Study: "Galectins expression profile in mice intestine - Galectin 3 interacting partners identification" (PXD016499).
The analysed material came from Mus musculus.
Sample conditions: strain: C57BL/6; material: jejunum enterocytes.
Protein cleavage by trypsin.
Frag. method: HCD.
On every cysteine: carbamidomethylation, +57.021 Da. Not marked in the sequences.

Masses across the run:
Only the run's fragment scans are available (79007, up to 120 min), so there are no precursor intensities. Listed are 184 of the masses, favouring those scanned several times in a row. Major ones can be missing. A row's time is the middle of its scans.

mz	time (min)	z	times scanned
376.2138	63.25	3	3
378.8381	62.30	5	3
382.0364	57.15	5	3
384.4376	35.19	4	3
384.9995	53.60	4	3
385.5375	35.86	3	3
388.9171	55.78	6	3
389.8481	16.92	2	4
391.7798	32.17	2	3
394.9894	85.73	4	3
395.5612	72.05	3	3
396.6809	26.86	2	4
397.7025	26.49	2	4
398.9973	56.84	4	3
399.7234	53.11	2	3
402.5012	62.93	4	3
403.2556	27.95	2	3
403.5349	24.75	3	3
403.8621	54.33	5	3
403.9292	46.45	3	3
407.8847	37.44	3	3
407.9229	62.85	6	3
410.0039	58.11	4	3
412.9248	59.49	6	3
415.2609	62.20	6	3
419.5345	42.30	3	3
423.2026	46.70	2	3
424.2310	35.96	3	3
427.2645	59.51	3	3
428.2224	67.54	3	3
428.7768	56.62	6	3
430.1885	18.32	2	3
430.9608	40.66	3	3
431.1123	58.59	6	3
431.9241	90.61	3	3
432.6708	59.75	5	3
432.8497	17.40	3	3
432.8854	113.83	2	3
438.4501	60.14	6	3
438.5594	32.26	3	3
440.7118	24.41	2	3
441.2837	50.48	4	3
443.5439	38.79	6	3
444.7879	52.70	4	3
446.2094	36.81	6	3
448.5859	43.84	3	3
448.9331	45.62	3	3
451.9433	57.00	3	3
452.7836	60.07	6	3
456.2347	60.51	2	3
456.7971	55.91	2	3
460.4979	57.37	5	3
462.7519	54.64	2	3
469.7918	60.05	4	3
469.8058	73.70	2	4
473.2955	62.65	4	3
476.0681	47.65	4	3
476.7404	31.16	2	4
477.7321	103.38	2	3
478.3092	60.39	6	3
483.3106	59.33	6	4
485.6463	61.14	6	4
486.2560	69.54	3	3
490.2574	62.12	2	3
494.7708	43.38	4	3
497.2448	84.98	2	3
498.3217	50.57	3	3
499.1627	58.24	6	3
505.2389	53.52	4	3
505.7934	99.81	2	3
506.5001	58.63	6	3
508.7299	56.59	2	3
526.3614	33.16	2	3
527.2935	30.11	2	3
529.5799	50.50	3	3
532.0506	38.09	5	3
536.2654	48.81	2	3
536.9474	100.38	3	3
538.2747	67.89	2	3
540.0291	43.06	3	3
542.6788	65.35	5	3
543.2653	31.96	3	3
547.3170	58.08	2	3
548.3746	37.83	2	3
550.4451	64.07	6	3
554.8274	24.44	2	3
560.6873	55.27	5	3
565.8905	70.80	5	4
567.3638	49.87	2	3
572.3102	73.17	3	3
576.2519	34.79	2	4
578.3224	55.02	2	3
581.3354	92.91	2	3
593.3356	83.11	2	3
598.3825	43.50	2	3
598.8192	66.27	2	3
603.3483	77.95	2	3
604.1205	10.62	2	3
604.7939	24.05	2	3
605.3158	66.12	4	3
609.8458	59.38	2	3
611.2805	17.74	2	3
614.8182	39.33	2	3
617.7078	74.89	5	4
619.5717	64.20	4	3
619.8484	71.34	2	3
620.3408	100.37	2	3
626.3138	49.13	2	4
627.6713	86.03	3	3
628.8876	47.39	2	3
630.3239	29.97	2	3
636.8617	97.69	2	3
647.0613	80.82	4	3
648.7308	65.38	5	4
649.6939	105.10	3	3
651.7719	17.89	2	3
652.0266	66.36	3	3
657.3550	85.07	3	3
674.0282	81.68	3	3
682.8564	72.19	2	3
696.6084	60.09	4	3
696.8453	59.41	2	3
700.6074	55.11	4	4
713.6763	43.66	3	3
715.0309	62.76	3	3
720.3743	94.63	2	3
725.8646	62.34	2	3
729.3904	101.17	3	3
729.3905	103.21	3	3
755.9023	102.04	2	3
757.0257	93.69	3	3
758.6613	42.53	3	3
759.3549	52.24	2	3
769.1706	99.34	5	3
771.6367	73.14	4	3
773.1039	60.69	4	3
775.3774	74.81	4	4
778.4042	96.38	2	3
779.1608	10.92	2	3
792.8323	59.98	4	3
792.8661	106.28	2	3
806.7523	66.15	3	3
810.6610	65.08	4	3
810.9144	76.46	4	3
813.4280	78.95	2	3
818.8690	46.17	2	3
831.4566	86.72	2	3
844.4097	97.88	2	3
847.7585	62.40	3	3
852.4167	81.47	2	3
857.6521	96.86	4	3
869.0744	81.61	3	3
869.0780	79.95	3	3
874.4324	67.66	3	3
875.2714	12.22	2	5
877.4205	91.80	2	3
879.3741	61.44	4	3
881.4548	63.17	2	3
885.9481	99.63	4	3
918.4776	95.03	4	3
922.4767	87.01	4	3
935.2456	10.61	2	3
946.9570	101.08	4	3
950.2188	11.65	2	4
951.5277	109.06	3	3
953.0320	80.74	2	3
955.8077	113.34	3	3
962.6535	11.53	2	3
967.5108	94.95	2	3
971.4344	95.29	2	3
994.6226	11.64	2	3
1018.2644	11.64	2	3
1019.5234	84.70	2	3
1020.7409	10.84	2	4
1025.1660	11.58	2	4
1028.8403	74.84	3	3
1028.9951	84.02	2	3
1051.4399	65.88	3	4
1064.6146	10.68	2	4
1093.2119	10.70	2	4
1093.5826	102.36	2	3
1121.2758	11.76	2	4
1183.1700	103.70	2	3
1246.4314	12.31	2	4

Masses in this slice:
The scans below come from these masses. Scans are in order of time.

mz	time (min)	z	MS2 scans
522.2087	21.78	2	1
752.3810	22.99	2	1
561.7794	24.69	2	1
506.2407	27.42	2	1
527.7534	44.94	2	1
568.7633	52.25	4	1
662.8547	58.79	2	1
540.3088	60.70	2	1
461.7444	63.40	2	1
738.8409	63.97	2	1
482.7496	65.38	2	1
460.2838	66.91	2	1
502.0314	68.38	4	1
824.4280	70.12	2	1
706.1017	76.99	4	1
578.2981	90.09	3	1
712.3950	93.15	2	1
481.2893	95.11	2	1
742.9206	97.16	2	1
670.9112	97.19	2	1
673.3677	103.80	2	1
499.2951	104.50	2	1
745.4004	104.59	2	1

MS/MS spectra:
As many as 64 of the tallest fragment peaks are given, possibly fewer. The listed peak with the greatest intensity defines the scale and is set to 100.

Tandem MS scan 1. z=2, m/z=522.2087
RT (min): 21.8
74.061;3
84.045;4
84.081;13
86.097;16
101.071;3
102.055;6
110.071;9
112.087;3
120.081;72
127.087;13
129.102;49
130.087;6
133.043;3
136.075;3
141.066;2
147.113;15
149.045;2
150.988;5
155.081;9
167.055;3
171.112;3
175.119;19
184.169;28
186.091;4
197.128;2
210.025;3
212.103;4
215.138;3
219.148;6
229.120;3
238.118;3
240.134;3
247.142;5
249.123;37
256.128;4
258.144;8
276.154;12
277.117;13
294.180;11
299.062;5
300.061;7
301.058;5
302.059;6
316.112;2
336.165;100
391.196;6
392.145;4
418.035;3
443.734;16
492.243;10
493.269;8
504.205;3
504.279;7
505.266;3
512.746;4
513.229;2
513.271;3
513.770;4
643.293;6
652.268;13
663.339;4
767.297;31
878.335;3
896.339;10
Assigned peaks: 175.119 y1+ +R, 391.196 y3+ +SE, 492.243 y4+ +T, 652.268 y5+ +C, 767.297 y6+ +D, 896.339 y7+ +E, 277.117 b2+ +FE, 392.145 b3+ +D, 878.335 y7-H2O+, 249.123 a2+, 74.061 imm(T), 84.045 imm(E-H2O), 102.055 imm(E), 112.087 imm(R-NH3), 120.081 imm(F), 133.043 imm(C(cam))
Best match: FEDCTSER (prob. 0.99)

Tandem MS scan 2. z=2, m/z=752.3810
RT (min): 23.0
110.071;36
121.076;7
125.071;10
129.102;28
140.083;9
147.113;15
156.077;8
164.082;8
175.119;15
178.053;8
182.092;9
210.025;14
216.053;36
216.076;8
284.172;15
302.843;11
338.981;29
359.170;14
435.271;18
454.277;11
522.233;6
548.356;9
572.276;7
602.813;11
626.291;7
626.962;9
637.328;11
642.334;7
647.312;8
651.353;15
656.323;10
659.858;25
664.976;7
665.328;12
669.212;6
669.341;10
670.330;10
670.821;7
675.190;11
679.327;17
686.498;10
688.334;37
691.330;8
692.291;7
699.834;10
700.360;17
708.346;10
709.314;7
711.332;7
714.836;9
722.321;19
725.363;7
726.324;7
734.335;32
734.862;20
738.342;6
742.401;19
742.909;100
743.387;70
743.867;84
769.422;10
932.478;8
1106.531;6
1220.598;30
Assigned peaks: 147.113 y1+ +K, 284.172 y2+ +H, 572.276 y5+ +SSN, 651.353 y11++, 359.170 b3+ +SDR, 769.422 b7+, 932.478 b8+ +Y, 1106.531 b10+ +SS, 1220.598 b11+ +N, 679.327 b12++ +H, 129.102 y1-H2O+, 642.334 y11-H2O++, 700.360 y12-NH3++, 670.330 b12-H2O++, 670.821 b12-NH3++, 743.387 p-H2O++, 743.867 p-NH3++, 454.277 RPTV internal, 110.071 imm(H)
Best match: SDRPTVIYSSNHK (prob. 0.99)

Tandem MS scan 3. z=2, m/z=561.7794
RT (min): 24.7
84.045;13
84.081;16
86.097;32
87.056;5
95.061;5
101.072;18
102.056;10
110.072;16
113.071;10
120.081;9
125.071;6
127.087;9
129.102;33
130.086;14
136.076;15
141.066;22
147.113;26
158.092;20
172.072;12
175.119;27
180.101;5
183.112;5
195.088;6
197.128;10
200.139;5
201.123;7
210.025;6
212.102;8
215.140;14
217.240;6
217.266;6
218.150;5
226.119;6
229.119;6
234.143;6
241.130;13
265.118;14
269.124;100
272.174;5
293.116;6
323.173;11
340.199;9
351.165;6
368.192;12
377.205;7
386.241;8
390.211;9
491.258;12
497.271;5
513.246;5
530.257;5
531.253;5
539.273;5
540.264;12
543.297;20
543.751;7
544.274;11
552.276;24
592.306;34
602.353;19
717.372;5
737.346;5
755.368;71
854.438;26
Assigned peaks: 175.119 y1+ +R, 390.211 y3+ +NT, 491.258 y4+ +T, 592.306 y5+ +T, 755.368 y6+ +Y, 854.438 y7+ +V, 84.045 b1+ +[+26.0157]-G, 141.066 b2+ +G, 269.124 b3+ +Q, 368.192 b4+ +V, 531.253 b5+ +Y, 158.092 y1-NH3+, 351.165 b4-NH3+, 513.246 b5-H2O+, 113.071 a2+, 241.130 a3+, 340.199 a4+, 265.118 YT internal, 87.056 imm(N), 101.072 imm(Q), 136.076 imm(Y)
Best match: [+26.0157]-GGQVYTTNTR (prob. 0.90)

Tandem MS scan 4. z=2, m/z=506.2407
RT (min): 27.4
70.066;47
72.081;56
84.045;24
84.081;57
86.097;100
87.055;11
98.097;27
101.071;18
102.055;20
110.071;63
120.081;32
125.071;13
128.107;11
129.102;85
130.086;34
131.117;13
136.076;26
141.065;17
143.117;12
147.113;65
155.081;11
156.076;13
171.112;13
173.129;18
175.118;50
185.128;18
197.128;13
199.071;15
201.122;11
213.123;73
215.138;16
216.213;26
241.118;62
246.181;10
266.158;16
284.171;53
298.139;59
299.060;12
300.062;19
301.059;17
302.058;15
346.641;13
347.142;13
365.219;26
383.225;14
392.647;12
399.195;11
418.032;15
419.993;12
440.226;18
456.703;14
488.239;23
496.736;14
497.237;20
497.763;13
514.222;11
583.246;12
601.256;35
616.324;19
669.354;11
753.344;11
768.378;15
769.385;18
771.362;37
Assigned peaks: 147.113 y1+ +K, 284.171 y2+ +H, 399.195 y3+ +D, 514.222 y4+ +D, 601.256 y5+ +S, 771.362 y7+ +GL, 241.118 b2+ +[+26.0157]-VD, 298.139 b3+ +G, 129.102 y1-H2O+, 130.086 y1-NH3+, 266.158 y2-H2O+, 583.246 y5-H2O+, 753.344 y7-H2O+, 98.097 a1+, 213.123 a2+, 497.237 p-H2O++, 143.117 GL-CO internal, 171.112 GL internal, 173.129 LS-CO internal, 201.122 LS internal, 72.081 imm(V), 84.081 imm(K-NH3), 86.097 imm(L/I), 110.071 imm(H)
Best match: [+26.0157]-VDGLSDDHK (prob. 0.80)

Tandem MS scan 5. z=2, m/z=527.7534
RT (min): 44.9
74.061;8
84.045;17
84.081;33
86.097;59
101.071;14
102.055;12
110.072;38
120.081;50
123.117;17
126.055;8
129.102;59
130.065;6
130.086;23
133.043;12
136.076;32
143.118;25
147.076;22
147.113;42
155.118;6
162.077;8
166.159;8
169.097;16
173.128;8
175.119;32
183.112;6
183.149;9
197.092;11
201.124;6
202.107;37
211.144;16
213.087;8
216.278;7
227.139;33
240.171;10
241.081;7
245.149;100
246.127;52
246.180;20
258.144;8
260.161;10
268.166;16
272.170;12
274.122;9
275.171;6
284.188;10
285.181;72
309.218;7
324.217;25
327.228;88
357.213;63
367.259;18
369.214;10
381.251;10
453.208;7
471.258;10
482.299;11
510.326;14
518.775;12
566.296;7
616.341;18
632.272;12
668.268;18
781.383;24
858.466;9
Assigned peaks: 175.119 y1+ +R, 453.208 y3+ +YD, 566.296 y4+ +L, 781.383 y6+ +SQ, 274.122 b2+ +CL, 133.043 a1+, 246.127 a2+, 84.045 imm(Q-NH3), 86.097 imm(L/I), 101.071 imm(Q), 136.076 imm(Y)
Best match: CLSQLYDR (prob. 0.95)

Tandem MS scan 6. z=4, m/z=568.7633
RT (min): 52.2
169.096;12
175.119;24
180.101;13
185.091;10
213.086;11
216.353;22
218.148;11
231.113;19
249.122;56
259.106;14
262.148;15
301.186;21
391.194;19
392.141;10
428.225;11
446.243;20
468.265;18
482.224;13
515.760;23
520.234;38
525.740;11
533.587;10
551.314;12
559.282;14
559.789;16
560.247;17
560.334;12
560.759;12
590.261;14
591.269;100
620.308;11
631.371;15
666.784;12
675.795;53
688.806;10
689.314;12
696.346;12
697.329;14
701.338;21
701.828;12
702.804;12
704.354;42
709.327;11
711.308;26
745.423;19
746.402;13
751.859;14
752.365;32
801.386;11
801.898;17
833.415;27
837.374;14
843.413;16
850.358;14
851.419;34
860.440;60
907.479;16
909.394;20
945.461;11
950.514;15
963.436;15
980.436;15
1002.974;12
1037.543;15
Assigned peaks: 175.119 y1+ +R, 262.148 y2+ +S, 391.194 y3+ +E, 591.269 y5+ +AE, 704.354 y6+ +L, 851.419 y7+ +F, 850.358 b8+, 963.436 b9+ +L, 482.224 b9++, 525.740 b10++ +S, 590.261 b11++ +E, 675.795 b13++ +NG, 711.308 b14++ +A, 833.415 y7-H2O+, 666.784 b13-H2O++, 702.804 b14-NH3++
Best match: TSHGHCGLLSENGAFLAEESR (prob. 0.99)

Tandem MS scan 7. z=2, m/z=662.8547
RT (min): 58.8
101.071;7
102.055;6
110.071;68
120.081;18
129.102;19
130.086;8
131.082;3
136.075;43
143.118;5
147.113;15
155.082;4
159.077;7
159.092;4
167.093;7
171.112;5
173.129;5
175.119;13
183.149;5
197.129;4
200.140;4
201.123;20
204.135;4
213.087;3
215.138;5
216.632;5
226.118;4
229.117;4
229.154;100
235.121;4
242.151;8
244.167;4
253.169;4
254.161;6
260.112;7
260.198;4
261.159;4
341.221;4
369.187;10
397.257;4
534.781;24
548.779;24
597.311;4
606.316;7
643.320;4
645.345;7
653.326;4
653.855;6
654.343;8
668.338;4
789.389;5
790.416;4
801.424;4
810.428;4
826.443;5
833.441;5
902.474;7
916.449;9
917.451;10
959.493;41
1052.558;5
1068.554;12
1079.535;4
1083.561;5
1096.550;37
Assigned peaks: 229.154 y2+ +PL, 254.161 b2+ +RP, 369.187 b3+ +D, 789.389 b7+, 902.474 b8+ +L, 959.493 b9+ +G, 1096.550 b10+ +H, 548.779 b10++, 597.311 b11++ +P, 1079.535 b10-NH3+, 1068.554 a10+, 653.855 p-H2O++, 654.343 p-NH3++, 143.118 LG-CO internal, 171.112 LG internal, 173.129 SL-CO internal, 201.123 SL internal, 213.087 PD internal, 229.117 DL internal, 235.121 HP internal, 110.071 imm(H), 136.075 imm(Y)
Best match: RPDLYGSLGHPL (prob. 0.99)

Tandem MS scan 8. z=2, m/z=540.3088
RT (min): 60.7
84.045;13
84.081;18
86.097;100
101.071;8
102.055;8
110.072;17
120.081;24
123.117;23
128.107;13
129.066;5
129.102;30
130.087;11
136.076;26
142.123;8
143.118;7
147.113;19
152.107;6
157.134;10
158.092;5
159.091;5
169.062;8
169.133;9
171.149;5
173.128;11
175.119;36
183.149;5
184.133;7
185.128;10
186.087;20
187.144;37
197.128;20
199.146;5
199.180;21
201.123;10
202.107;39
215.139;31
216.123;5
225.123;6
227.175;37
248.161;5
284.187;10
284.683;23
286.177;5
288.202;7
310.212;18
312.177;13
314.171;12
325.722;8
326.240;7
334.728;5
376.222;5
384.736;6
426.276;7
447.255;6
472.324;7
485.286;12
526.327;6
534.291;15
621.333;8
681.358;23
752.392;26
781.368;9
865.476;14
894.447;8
Assigned peaks: 147.113 y1+ +K, 248.161 y2+ +T, 376.222 y3+ +Q, 447.255 y4+ +A, 534.291 y5+ +S, 681.358 y6+ +F, 752.392 y7+ +A, 865.476 y8+ +L, 215.139 b2+ +LT, 129.102 y1-H2O+, 130.087 y1-NH3+, 197.128 b2-H2O+, 310.212 b3-H2O+, 187.144 a2+, 286.177 TLA internal, 84.045 imm(Q-NH3), 84.081 imm(K-NH3), 86.097 imm(L/I), 101.071 imm(Q), 120.081 imm(F)
Best match: LTLAFSAQTK (prob. 0.99)

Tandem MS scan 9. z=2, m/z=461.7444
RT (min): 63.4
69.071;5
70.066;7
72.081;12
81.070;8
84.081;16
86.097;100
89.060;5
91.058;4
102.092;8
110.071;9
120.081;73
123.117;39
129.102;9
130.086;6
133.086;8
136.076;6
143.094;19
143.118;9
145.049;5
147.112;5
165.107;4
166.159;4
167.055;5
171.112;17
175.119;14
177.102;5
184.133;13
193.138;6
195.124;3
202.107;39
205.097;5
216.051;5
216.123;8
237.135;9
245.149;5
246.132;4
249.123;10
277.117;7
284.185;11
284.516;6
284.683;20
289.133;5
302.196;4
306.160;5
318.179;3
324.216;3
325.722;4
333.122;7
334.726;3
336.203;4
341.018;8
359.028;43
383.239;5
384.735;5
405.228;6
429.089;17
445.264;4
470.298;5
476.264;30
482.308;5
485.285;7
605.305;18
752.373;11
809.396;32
Assigned peaks: 175.119 y1+ +R, 306.160 y2+ +M, 405.228 y3+ +V, 476.264 y4+ +A, 605.305 y5+ +E, 752.373 y6+ +F, 809.396 y7+ +G, 171.112 b2+ +IG, 318.179 b3+ +F, 289.133 y2-NH3+, 143.118 a2+, 177.102 GF-CO internal, 205.097 GF internal, 249.123 FE-CO internal, 277.117 FE internal, 72.081 imm(V), 86.097 imm(L/I), 120.081 imm(F)
Best match: IGFEAVMR (prob. 0.99)

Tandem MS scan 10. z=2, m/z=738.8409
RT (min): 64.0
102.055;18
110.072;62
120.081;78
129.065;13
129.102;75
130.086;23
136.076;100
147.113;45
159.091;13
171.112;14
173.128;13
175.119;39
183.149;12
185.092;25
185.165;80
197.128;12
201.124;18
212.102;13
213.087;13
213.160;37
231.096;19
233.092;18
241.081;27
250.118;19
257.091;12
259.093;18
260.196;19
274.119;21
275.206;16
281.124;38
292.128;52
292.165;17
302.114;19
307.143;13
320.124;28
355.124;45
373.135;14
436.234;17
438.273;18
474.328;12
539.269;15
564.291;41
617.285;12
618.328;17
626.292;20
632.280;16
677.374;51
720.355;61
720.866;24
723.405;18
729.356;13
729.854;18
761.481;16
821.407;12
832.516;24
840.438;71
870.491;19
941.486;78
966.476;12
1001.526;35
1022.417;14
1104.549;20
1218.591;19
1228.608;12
Assigned peaks: 175.119 y1+ +R, 436.234 y3+ +NF, 564.291 y4+ +Q, 677.374 y5+ +I, 840.438 y6+ +Y, 941.486 y7+ +T, 1104.549 y8+ +Y, 1218.591 y9+ +N, 259.093 b2+ +EE, 373.135 b3+ +N, 241.081 b2-H2O+, 355.124 b3-H2O+, 102.055 a1+, 231.096 a2+, 120.081 imm(F), 136.076 imm(Y)
Best match: EENYTYIQNFR (prob. 0.99)

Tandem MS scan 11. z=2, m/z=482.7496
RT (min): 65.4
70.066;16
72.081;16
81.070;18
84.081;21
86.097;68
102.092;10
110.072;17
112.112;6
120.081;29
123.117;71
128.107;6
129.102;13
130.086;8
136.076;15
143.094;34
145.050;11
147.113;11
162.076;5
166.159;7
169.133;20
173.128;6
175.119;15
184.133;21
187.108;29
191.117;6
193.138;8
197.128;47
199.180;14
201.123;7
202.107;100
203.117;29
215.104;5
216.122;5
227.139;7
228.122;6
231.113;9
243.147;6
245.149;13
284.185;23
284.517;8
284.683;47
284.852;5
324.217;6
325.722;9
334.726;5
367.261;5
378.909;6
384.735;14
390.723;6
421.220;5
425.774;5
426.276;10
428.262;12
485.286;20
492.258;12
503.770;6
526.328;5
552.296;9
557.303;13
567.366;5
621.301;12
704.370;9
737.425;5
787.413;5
Assigned peaks: 175.119 y1+ +R, 421.220 y3+ +VM[+15.9949], 492.258 y4+ +A, 621.301 y5+ +E, 197.128 b2+ +[+26.0157]-IG, 428.262 y4-CH4SO+, 557.303 y5-CH4SO+, 704.370 y6-CH4SO+, 112.112 a1+, 169.133 a2+, 72.081 imm(V), 86.097 imm(L/I), 120.081 imm(F)
Best match: [+26.0157]-IGFEAVM[+15.9949]R (prob. 0.70)

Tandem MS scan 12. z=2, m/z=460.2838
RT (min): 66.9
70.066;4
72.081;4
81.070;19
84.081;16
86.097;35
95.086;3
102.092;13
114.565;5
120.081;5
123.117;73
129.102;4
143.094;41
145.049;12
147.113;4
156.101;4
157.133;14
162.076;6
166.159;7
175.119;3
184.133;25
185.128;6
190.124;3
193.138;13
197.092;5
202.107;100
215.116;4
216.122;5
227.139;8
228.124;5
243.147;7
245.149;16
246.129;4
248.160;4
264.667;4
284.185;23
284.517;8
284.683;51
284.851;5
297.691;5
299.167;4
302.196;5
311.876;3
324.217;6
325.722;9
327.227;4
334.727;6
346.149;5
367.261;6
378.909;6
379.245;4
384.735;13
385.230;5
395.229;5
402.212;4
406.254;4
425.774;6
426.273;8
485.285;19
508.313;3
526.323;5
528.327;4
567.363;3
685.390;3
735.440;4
Assigned peaks: 147.113 y1+ +K, 248.160 y2+ +T, 395.229 y3+ +F, 508.313 y4+ +L, 735.440 y6+ +NI, 185.128 b2+ +LA, 299.167 b3+ +N, 129.102 y1-H2O+, 302.196 y5-H2O++, 157.133 a2+, 84.081 imm(K-NH3), 86.097 imm(L/I), 120.081 imm(F)
Best match: LANILFTK (prob. 0.90)

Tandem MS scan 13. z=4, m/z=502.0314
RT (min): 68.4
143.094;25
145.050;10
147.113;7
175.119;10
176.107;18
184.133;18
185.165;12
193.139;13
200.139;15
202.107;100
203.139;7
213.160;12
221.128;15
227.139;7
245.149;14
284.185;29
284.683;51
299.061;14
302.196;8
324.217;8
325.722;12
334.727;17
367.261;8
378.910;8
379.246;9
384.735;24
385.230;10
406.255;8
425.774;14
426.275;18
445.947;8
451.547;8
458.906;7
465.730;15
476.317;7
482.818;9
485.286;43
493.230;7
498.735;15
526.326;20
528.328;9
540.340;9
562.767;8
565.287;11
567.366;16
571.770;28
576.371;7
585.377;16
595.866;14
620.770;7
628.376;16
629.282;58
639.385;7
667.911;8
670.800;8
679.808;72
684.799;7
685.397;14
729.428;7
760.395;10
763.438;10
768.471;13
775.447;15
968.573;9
Assigned peaks: 147.113 y1+ +K, 482.818 y8++, 595.866 y10++ +PE, 639.385 y11++ +S, 565.287 b5+, 425.774 y7-NH3++
Best match: GHLWAYSPEPLRQPLLK (prob. 0.90)

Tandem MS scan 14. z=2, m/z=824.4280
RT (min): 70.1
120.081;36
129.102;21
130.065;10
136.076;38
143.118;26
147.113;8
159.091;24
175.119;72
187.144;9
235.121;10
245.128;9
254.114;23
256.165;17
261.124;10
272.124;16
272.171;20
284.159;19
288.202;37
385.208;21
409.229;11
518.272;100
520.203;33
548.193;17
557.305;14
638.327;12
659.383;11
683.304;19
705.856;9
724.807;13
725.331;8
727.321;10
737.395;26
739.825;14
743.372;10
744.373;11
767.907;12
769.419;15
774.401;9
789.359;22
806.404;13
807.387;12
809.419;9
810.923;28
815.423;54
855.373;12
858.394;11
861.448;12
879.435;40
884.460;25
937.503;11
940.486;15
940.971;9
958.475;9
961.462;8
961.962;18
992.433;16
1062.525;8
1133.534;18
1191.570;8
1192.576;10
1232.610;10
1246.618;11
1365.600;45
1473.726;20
Assigned peaks: 175.119 y1+ +R, 879.435 y7+, 518.272 y8++ +R, 767.907 y13++, 272.124 b3+ +[+42.0106]-ASA, 385.208 b4+ +L, 769.419 b7+ +IDR, 937.503 b9+ +PA, 1473.726 b13+, 1133.534 y9-NH3+, 1246.618 y10-NH3+, 254.114 b3-H2O+, 815.423 p-H2O++, 120.081 imm(F), 136.076 imm(Y)
Best match: [+42.0106]-ASALIDRPAPYFER (prob. 0.80)

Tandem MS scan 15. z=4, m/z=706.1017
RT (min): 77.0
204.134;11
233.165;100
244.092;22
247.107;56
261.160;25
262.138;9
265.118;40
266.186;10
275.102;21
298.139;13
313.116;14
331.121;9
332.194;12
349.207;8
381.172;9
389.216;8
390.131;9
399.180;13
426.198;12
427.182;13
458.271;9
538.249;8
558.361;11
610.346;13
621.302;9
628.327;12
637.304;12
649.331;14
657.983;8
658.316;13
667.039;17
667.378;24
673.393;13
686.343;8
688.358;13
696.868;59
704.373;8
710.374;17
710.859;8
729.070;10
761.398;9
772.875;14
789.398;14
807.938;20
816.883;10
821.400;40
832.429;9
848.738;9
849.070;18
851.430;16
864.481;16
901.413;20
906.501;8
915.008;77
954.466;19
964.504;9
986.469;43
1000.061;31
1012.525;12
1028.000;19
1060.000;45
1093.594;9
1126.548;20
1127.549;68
Assigned peaks: 262.138 y2+ +DK, 538.249 y4+ +FE, 851.430 y7+ +ANK, 964.504 y8+ +L, 807.938 y13++, 864.481 y14++ +I, 915.008 y15++ +T, 610.346 y15+++, 1000.061 y17++ +GI, 667.039 y17+++, 729.070 y19+++ +GE, 649.331 y5-NH3+, 906.501 y15-NH3++, 275.102 b2-H2O+, 390.131 b3-H2O+, 265.118 a2+, 244.092 GEG internal, 667.378 y17+++ isotope
Best match: EYDDNGEGITIFRPLHLANKFEDK (prob. 0.90)

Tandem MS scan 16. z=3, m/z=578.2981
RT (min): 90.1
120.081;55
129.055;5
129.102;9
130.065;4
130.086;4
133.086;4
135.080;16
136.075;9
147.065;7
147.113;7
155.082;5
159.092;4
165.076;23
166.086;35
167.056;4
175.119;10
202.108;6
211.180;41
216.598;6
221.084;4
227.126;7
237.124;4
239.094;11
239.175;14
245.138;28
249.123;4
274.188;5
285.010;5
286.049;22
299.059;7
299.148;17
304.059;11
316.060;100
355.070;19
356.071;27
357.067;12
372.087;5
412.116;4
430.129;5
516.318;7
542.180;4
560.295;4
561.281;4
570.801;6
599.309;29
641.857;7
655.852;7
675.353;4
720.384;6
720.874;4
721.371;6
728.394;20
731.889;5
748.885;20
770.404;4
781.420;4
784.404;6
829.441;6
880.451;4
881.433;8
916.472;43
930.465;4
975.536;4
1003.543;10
Assigned peaks: 166.086 y1+ +F, 237.124 y2+ +A, 930.465 y9+, 1003.543 b8+, 570.801 b9++ +H, 599.309 b10++ +G, 655.852 b11++ +I, 720.384 b12++ +E, 748.885 b13++ +G, 784.404 b14++ +A, 975.536 a8+, 120.081 imm(F), 136.075 imm(Y), 159.092 imm(W)
Best match: WRYPSLSLHGIEGAF (prob. 0.99)

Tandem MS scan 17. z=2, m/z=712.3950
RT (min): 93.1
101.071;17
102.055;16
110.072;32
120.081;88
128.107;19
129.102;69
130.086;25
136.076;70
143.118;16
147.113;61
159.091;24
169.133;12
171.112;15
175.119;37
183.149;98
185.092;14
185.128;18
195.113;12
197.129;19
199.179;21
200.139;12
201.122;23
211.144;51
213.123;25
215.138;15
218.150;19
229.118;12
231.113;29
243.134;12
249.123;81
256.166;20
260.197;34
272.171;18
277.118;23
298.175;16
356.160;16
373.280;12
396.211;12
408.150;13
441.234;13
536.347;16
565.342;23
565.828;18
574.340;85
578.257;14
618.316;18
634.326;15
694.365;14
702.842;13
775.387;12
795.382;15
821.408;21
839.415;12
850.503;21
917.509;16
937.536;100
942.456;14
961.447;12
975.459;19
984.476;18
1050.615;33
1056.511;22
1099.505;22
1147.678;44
Assigned peaks: 147.113 y1+ +K, 260.197 y2+ +L, 373.280 y3+ +I, 536.347 y4+ +Y, 850.503 y7+ +NTV, 937.536 y8+ +S, 1050.615 y9+ +L, 1147.678 y10+ +P, 574.340 y10++, 277.118 b2+ +EF, 129.102 y1-H2O+, 130.086 y1-NH3+, 565.828 y10-NH3++, 356.160 b3-H2O+, 102.055 a1+, 249.123 a2+, 183.149 PL-CO internal, 201.122 LS internal, 211.144 PL internal, 298.175 PLS internal, 120.081 imm(F), 136.076 imm(Y)
Best match: EFPLSNTVYILK (prob. 0.99)

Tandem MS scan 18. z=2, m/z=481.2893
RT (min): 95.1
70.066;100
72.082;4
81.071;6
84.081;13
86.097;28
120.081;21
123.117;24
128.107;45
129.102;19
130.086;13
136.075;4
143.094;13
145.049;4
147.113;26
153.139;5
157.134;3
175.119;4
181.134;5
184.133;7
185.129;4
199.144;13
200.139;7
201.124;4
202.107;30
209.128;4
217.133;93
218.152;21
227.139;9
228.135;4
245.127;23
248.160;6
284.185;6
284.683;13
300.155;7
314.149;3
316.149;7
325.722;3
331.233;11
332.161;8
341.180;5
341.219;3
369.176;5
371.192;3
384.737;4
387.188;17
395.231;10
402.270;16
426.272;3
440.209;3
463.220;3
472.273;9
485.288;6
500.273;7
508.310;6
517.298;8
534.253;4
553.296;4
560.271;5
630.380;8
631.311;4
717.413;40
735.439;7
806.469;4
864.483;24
Against scan 12, this peptide measures about 42.01 Da heavier. Recurring here: scan 12's y1+, y2+, y3+, y4+ and y6+. Shifted by that mass: scan 12's b2+ to 227.139, b3+ to 341.180.
Assigned peaks: 147.113 y1+ +K, 248.160 y2+ +T, 395.231 y3+ +F, 508.310 y4+ +L, 735.439 y6+ +NI, 806.469 y7+ +A, 227.139 b2+ +[+42.0106]-LA, 341.180 b3+ +N, 129.102 y1-H2O+, 130.086 y1-NH3+, 209.128 b2-H2O+, 128.107 a1+, 199.144 a2+, 341.219 NIL internal, 84.081 imm(K-NH3), 86.097 imm(L/I), 120.081 imm(F)
Best match: [+42.0106]-LANILFTK (prob. 0.75)

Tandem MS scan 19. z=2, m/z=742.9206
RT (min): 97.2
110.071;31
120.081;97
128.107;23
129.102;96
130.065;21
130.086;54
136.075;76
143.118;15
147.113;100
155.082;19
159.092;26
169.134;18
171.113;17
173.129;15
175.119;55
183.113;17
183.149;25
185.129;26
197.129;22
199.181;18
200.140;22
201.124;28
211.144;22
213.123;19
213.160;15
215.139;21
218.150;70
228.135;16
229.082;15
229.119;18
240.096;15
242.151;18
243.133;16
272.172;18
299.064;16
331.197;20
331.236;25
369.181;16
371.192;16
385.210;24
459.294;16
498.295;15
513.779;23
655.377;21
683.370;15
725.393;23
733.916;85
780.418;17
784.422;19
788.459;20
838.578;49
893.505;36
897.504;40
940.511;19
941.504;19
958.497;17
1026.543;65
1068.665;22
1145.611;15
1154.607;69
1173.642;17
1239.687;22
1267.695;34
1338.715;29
Assigned peaks: 147.113 y1+ +K, 218.150 y2+ +A, 331.236 y3+ +L, 459.294 y4+ +Q, 1173.642 y10+, 683.370 b5+, 784.422 b6+ +T, 897.504 b7+ +L, 1026.543 b8+ +E, 513.779 b8++, 1154.607 b9+ +Q, 1267.695 b10+ +L, 1338.715 b11+ +A, 129.102 y1-H2O+, 130.086 y1-NH3+, 200.140 y2-H2O+, 201.124 y2-NH3+, 128.107 a1+, 655.377 a5+, 733.916 p-H2O++, 371.192 LEQ internal
Best match: [+42.0106]-IRLEETLEQLAK (prob. 0.60)

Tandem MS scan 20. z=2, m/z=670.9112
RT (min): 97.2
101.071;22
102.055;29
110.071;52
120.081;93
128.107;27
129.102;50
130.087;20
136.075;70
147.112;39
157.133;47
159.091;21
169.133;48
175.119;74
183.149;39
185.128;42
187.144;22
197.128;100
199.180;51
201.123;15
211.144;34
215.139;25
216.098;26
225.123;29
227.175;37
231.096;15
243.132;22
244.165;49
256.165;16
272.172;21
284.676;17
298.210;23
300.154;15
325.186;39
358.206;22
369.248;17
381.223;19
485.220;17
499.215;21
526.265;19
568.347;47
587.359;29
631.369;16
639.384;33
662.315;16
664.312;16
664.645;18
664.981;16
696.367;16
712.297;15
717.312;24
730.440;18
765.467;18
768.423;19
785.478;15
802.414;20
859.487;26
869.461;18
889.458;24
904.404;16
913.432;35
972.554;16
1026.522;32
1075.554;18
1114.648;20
Assigned peaks: 147.112 y1+ +K, 631.369 y7+, 730.440 y8+ +V, 859.487 y9+ +E, 972.554 y10+ +L, 1114.648 y12+ +AA, 227.175 b2+ +LL, 298.210 b3+ +A, 369.248 b4+ +A, 129.102 y1-H2O+, 130.087 y1-NH3+, 201.123 y2-NH3+, 199.180 a2+, 102.055 imm(E)
Best match: LLAALEVASAALAK (prob. 0.99)

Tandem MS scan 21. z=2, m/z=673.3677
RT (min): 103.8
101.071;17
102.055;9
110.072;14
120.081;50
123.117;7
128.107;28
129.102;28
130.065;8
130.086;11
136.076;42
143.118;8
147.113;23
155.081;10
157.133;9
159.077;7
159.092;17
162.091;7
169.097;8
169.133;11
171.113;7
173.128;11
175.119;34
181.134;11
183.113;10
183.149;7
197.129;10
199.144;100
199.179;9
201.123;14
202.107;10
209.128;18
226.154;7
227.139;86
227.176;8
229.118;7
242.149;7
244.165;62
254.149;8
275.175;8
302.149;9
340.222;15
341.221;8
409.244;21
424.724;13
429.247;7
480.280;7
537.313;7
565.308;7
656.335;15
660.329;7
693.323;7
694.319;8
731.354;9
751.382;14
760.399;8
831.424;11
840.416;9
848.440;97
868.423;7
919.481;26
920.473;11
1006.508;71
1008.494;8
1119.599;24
Assigned peaks: 175.119 y1+ +R, 565.308 y4+ +YLN, 751.382 y5+ +W, 848.440 y6+ +P, 424.724 y6++, 919.481 y7+ +A, 1006.508 y8+ +S, 1119.599 y9+ +L, 227.139 b2+ +[+42.0106]-AL, 340.222 b3+ +L, 209.128 b2-H2O+, 409.244 b4-H2O+, 480.280 b5-H2O+, 199.144 a2+, 159.077 SA internal, 169.097 AP internal, 173.128 LS-CO internal, 183.113 LS-H2O internal, 199.179 LL-CO internal, 201.123 LS internal, 227.176 LL internal, 136.076 imm(Y), 159.092 imm(W)
Best match: [+42.0106]-ALLSAPWYLNR (prob. 0.85)

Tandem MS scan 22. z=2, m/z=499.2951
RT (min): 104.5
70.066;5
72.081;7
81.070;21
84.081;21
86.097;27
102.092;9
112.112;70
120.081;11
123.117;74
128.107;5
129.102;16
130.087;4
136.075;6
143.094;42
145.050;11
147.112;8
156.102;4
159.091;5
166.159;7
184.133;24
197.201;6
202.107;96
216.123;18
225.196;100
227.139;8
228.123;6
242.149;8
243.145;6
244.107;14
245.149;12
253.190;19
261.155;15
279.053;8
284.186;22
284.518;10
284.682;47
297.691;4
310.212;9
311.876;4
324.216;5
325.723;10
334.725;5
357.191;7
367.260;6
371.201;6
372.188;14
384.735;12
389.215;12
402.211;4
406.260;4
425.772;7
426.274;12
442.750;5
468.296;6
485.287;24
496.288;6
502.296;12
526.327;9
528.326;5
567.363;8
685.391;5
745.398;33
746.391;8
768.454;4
Assigned peaks: 147.112 y1+ +K, 261.155 y2+ +N, 389.215 y3+ +Q, 502.296 y4+ +I, 745.398 y6+ +GW, 253.190 b2+ +[+26.0157]-LL, 310.212 b3+ +G, 496.288 b4+ +W, 129.102 y1-H2O+, 130.087 y1-NH3+, 243.145 y2-H2O+, 371.201 y3-H2O+, 372.188 y3-NH3+, 112.112 a1+, 225.196 a2+, 468.296 a4+, 357.191 LGW internal, 84.081 imm(K-NH3), 86.097 imm(L/I), 159.091 imm(W)
Best match: [+26.0157]-LLGWIQNK (prob. 0.85)

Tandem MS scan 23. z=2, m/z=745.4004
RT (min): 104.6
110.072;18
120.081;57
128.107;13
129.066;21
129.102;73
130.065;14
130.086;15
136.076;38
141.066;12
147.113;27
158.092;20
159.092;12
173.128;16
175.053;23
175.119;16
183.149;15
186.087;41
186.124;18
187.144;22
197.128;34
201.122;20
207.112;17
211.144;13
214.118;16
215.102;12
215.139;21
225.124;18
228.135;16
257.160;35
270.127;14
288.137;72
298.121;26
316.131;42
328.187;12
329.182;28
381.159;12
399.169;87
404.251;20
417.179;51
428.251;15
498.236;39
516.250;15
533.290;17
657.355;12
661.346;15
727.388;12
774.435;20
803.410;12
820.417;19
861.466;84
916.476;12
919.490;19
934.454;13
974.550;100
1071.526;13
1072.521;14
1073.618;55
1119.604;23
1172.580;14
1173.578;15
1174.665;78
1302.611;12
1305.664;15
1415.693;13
Assigned peaks: 147.113 y1+ +K, 404.251 y4+ +SGL, 533.290 y5+ +E, 661.346 y6+ +Q, 774.435 y7+ +L, 861.466 y8+ +S, 974.550 y9+ +L, 1073.618 y10+ +V, 1174.665 y11+ +T, 316.131 b2+ +[+42.0106]-CL, 417.179 b3+ +T, 516.250 b4+ +V, 1173.578 b10+, 129.102 y1-H2O+, 130.086 y1-NH3+, 298.121 b2-H2O+, 399.169 b3-H2O+, 498.236 b4-H2O+, 175.053 a1+, 288.137 a2+, 173.128 TV-CO internal, 187.144 LT-CO internal, 197.128 LT-H2O internal, 201.122 TV internal, 215.139 LT internal, 329.182 SLQ internal
Best match: [+42.0106]-CLTVLSLQESGLK (prob. 0.85)

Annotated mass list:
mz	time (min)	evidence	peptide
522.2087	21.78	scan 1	FEDCTSER
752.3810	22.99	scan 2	SDRPTVIYSSNHK
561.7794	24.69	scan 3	[+26.0157]-GGQVYTTNTR
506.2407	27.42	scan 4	[+26.0157]-VDGLSDDHK (uncertain)
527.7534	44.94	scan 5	CLSQLYDR
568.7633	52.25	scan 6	TSHGHCGLLSENGAFLAEESR
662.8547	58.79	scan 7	RPDLYGSLGHPL
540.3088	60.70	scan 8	LTLAFSAQTK
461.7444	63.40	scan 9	IGFEAVMR
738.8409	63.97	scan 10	EENYTYIQNFR
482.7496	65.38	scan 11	[+26.0157]-IGFEAVM[+15.9949]R (uncertain)
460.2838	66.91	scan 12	LANILFTK
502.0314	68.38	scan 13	GHLWAYSPEPLRQPLLK
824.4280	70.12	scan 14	[+42.0106]-ASALIDRPAPYFER (uncertain)
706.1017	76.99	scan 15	EYDDNGEGITIFRPLHLANKFEDK
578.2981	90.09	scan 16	WRYPSLSLHGIEGAF
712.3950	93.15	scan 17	EFPLSNTVYILK
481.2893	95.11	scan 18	[+42.0106]-LANILFTK (uncertain)
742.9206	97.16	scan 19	[+42.0106]-IRLEETLEQLAK (uncertain)
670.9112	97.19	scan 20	LLAALEVASAALAK
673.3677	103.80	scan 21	[+42.0106]-ALLSAPWYLNR
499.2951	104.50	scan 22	[+26.0157]-LLGWIQNK
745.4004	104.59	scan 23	[+42.0106]-CLTVLSLQESGLK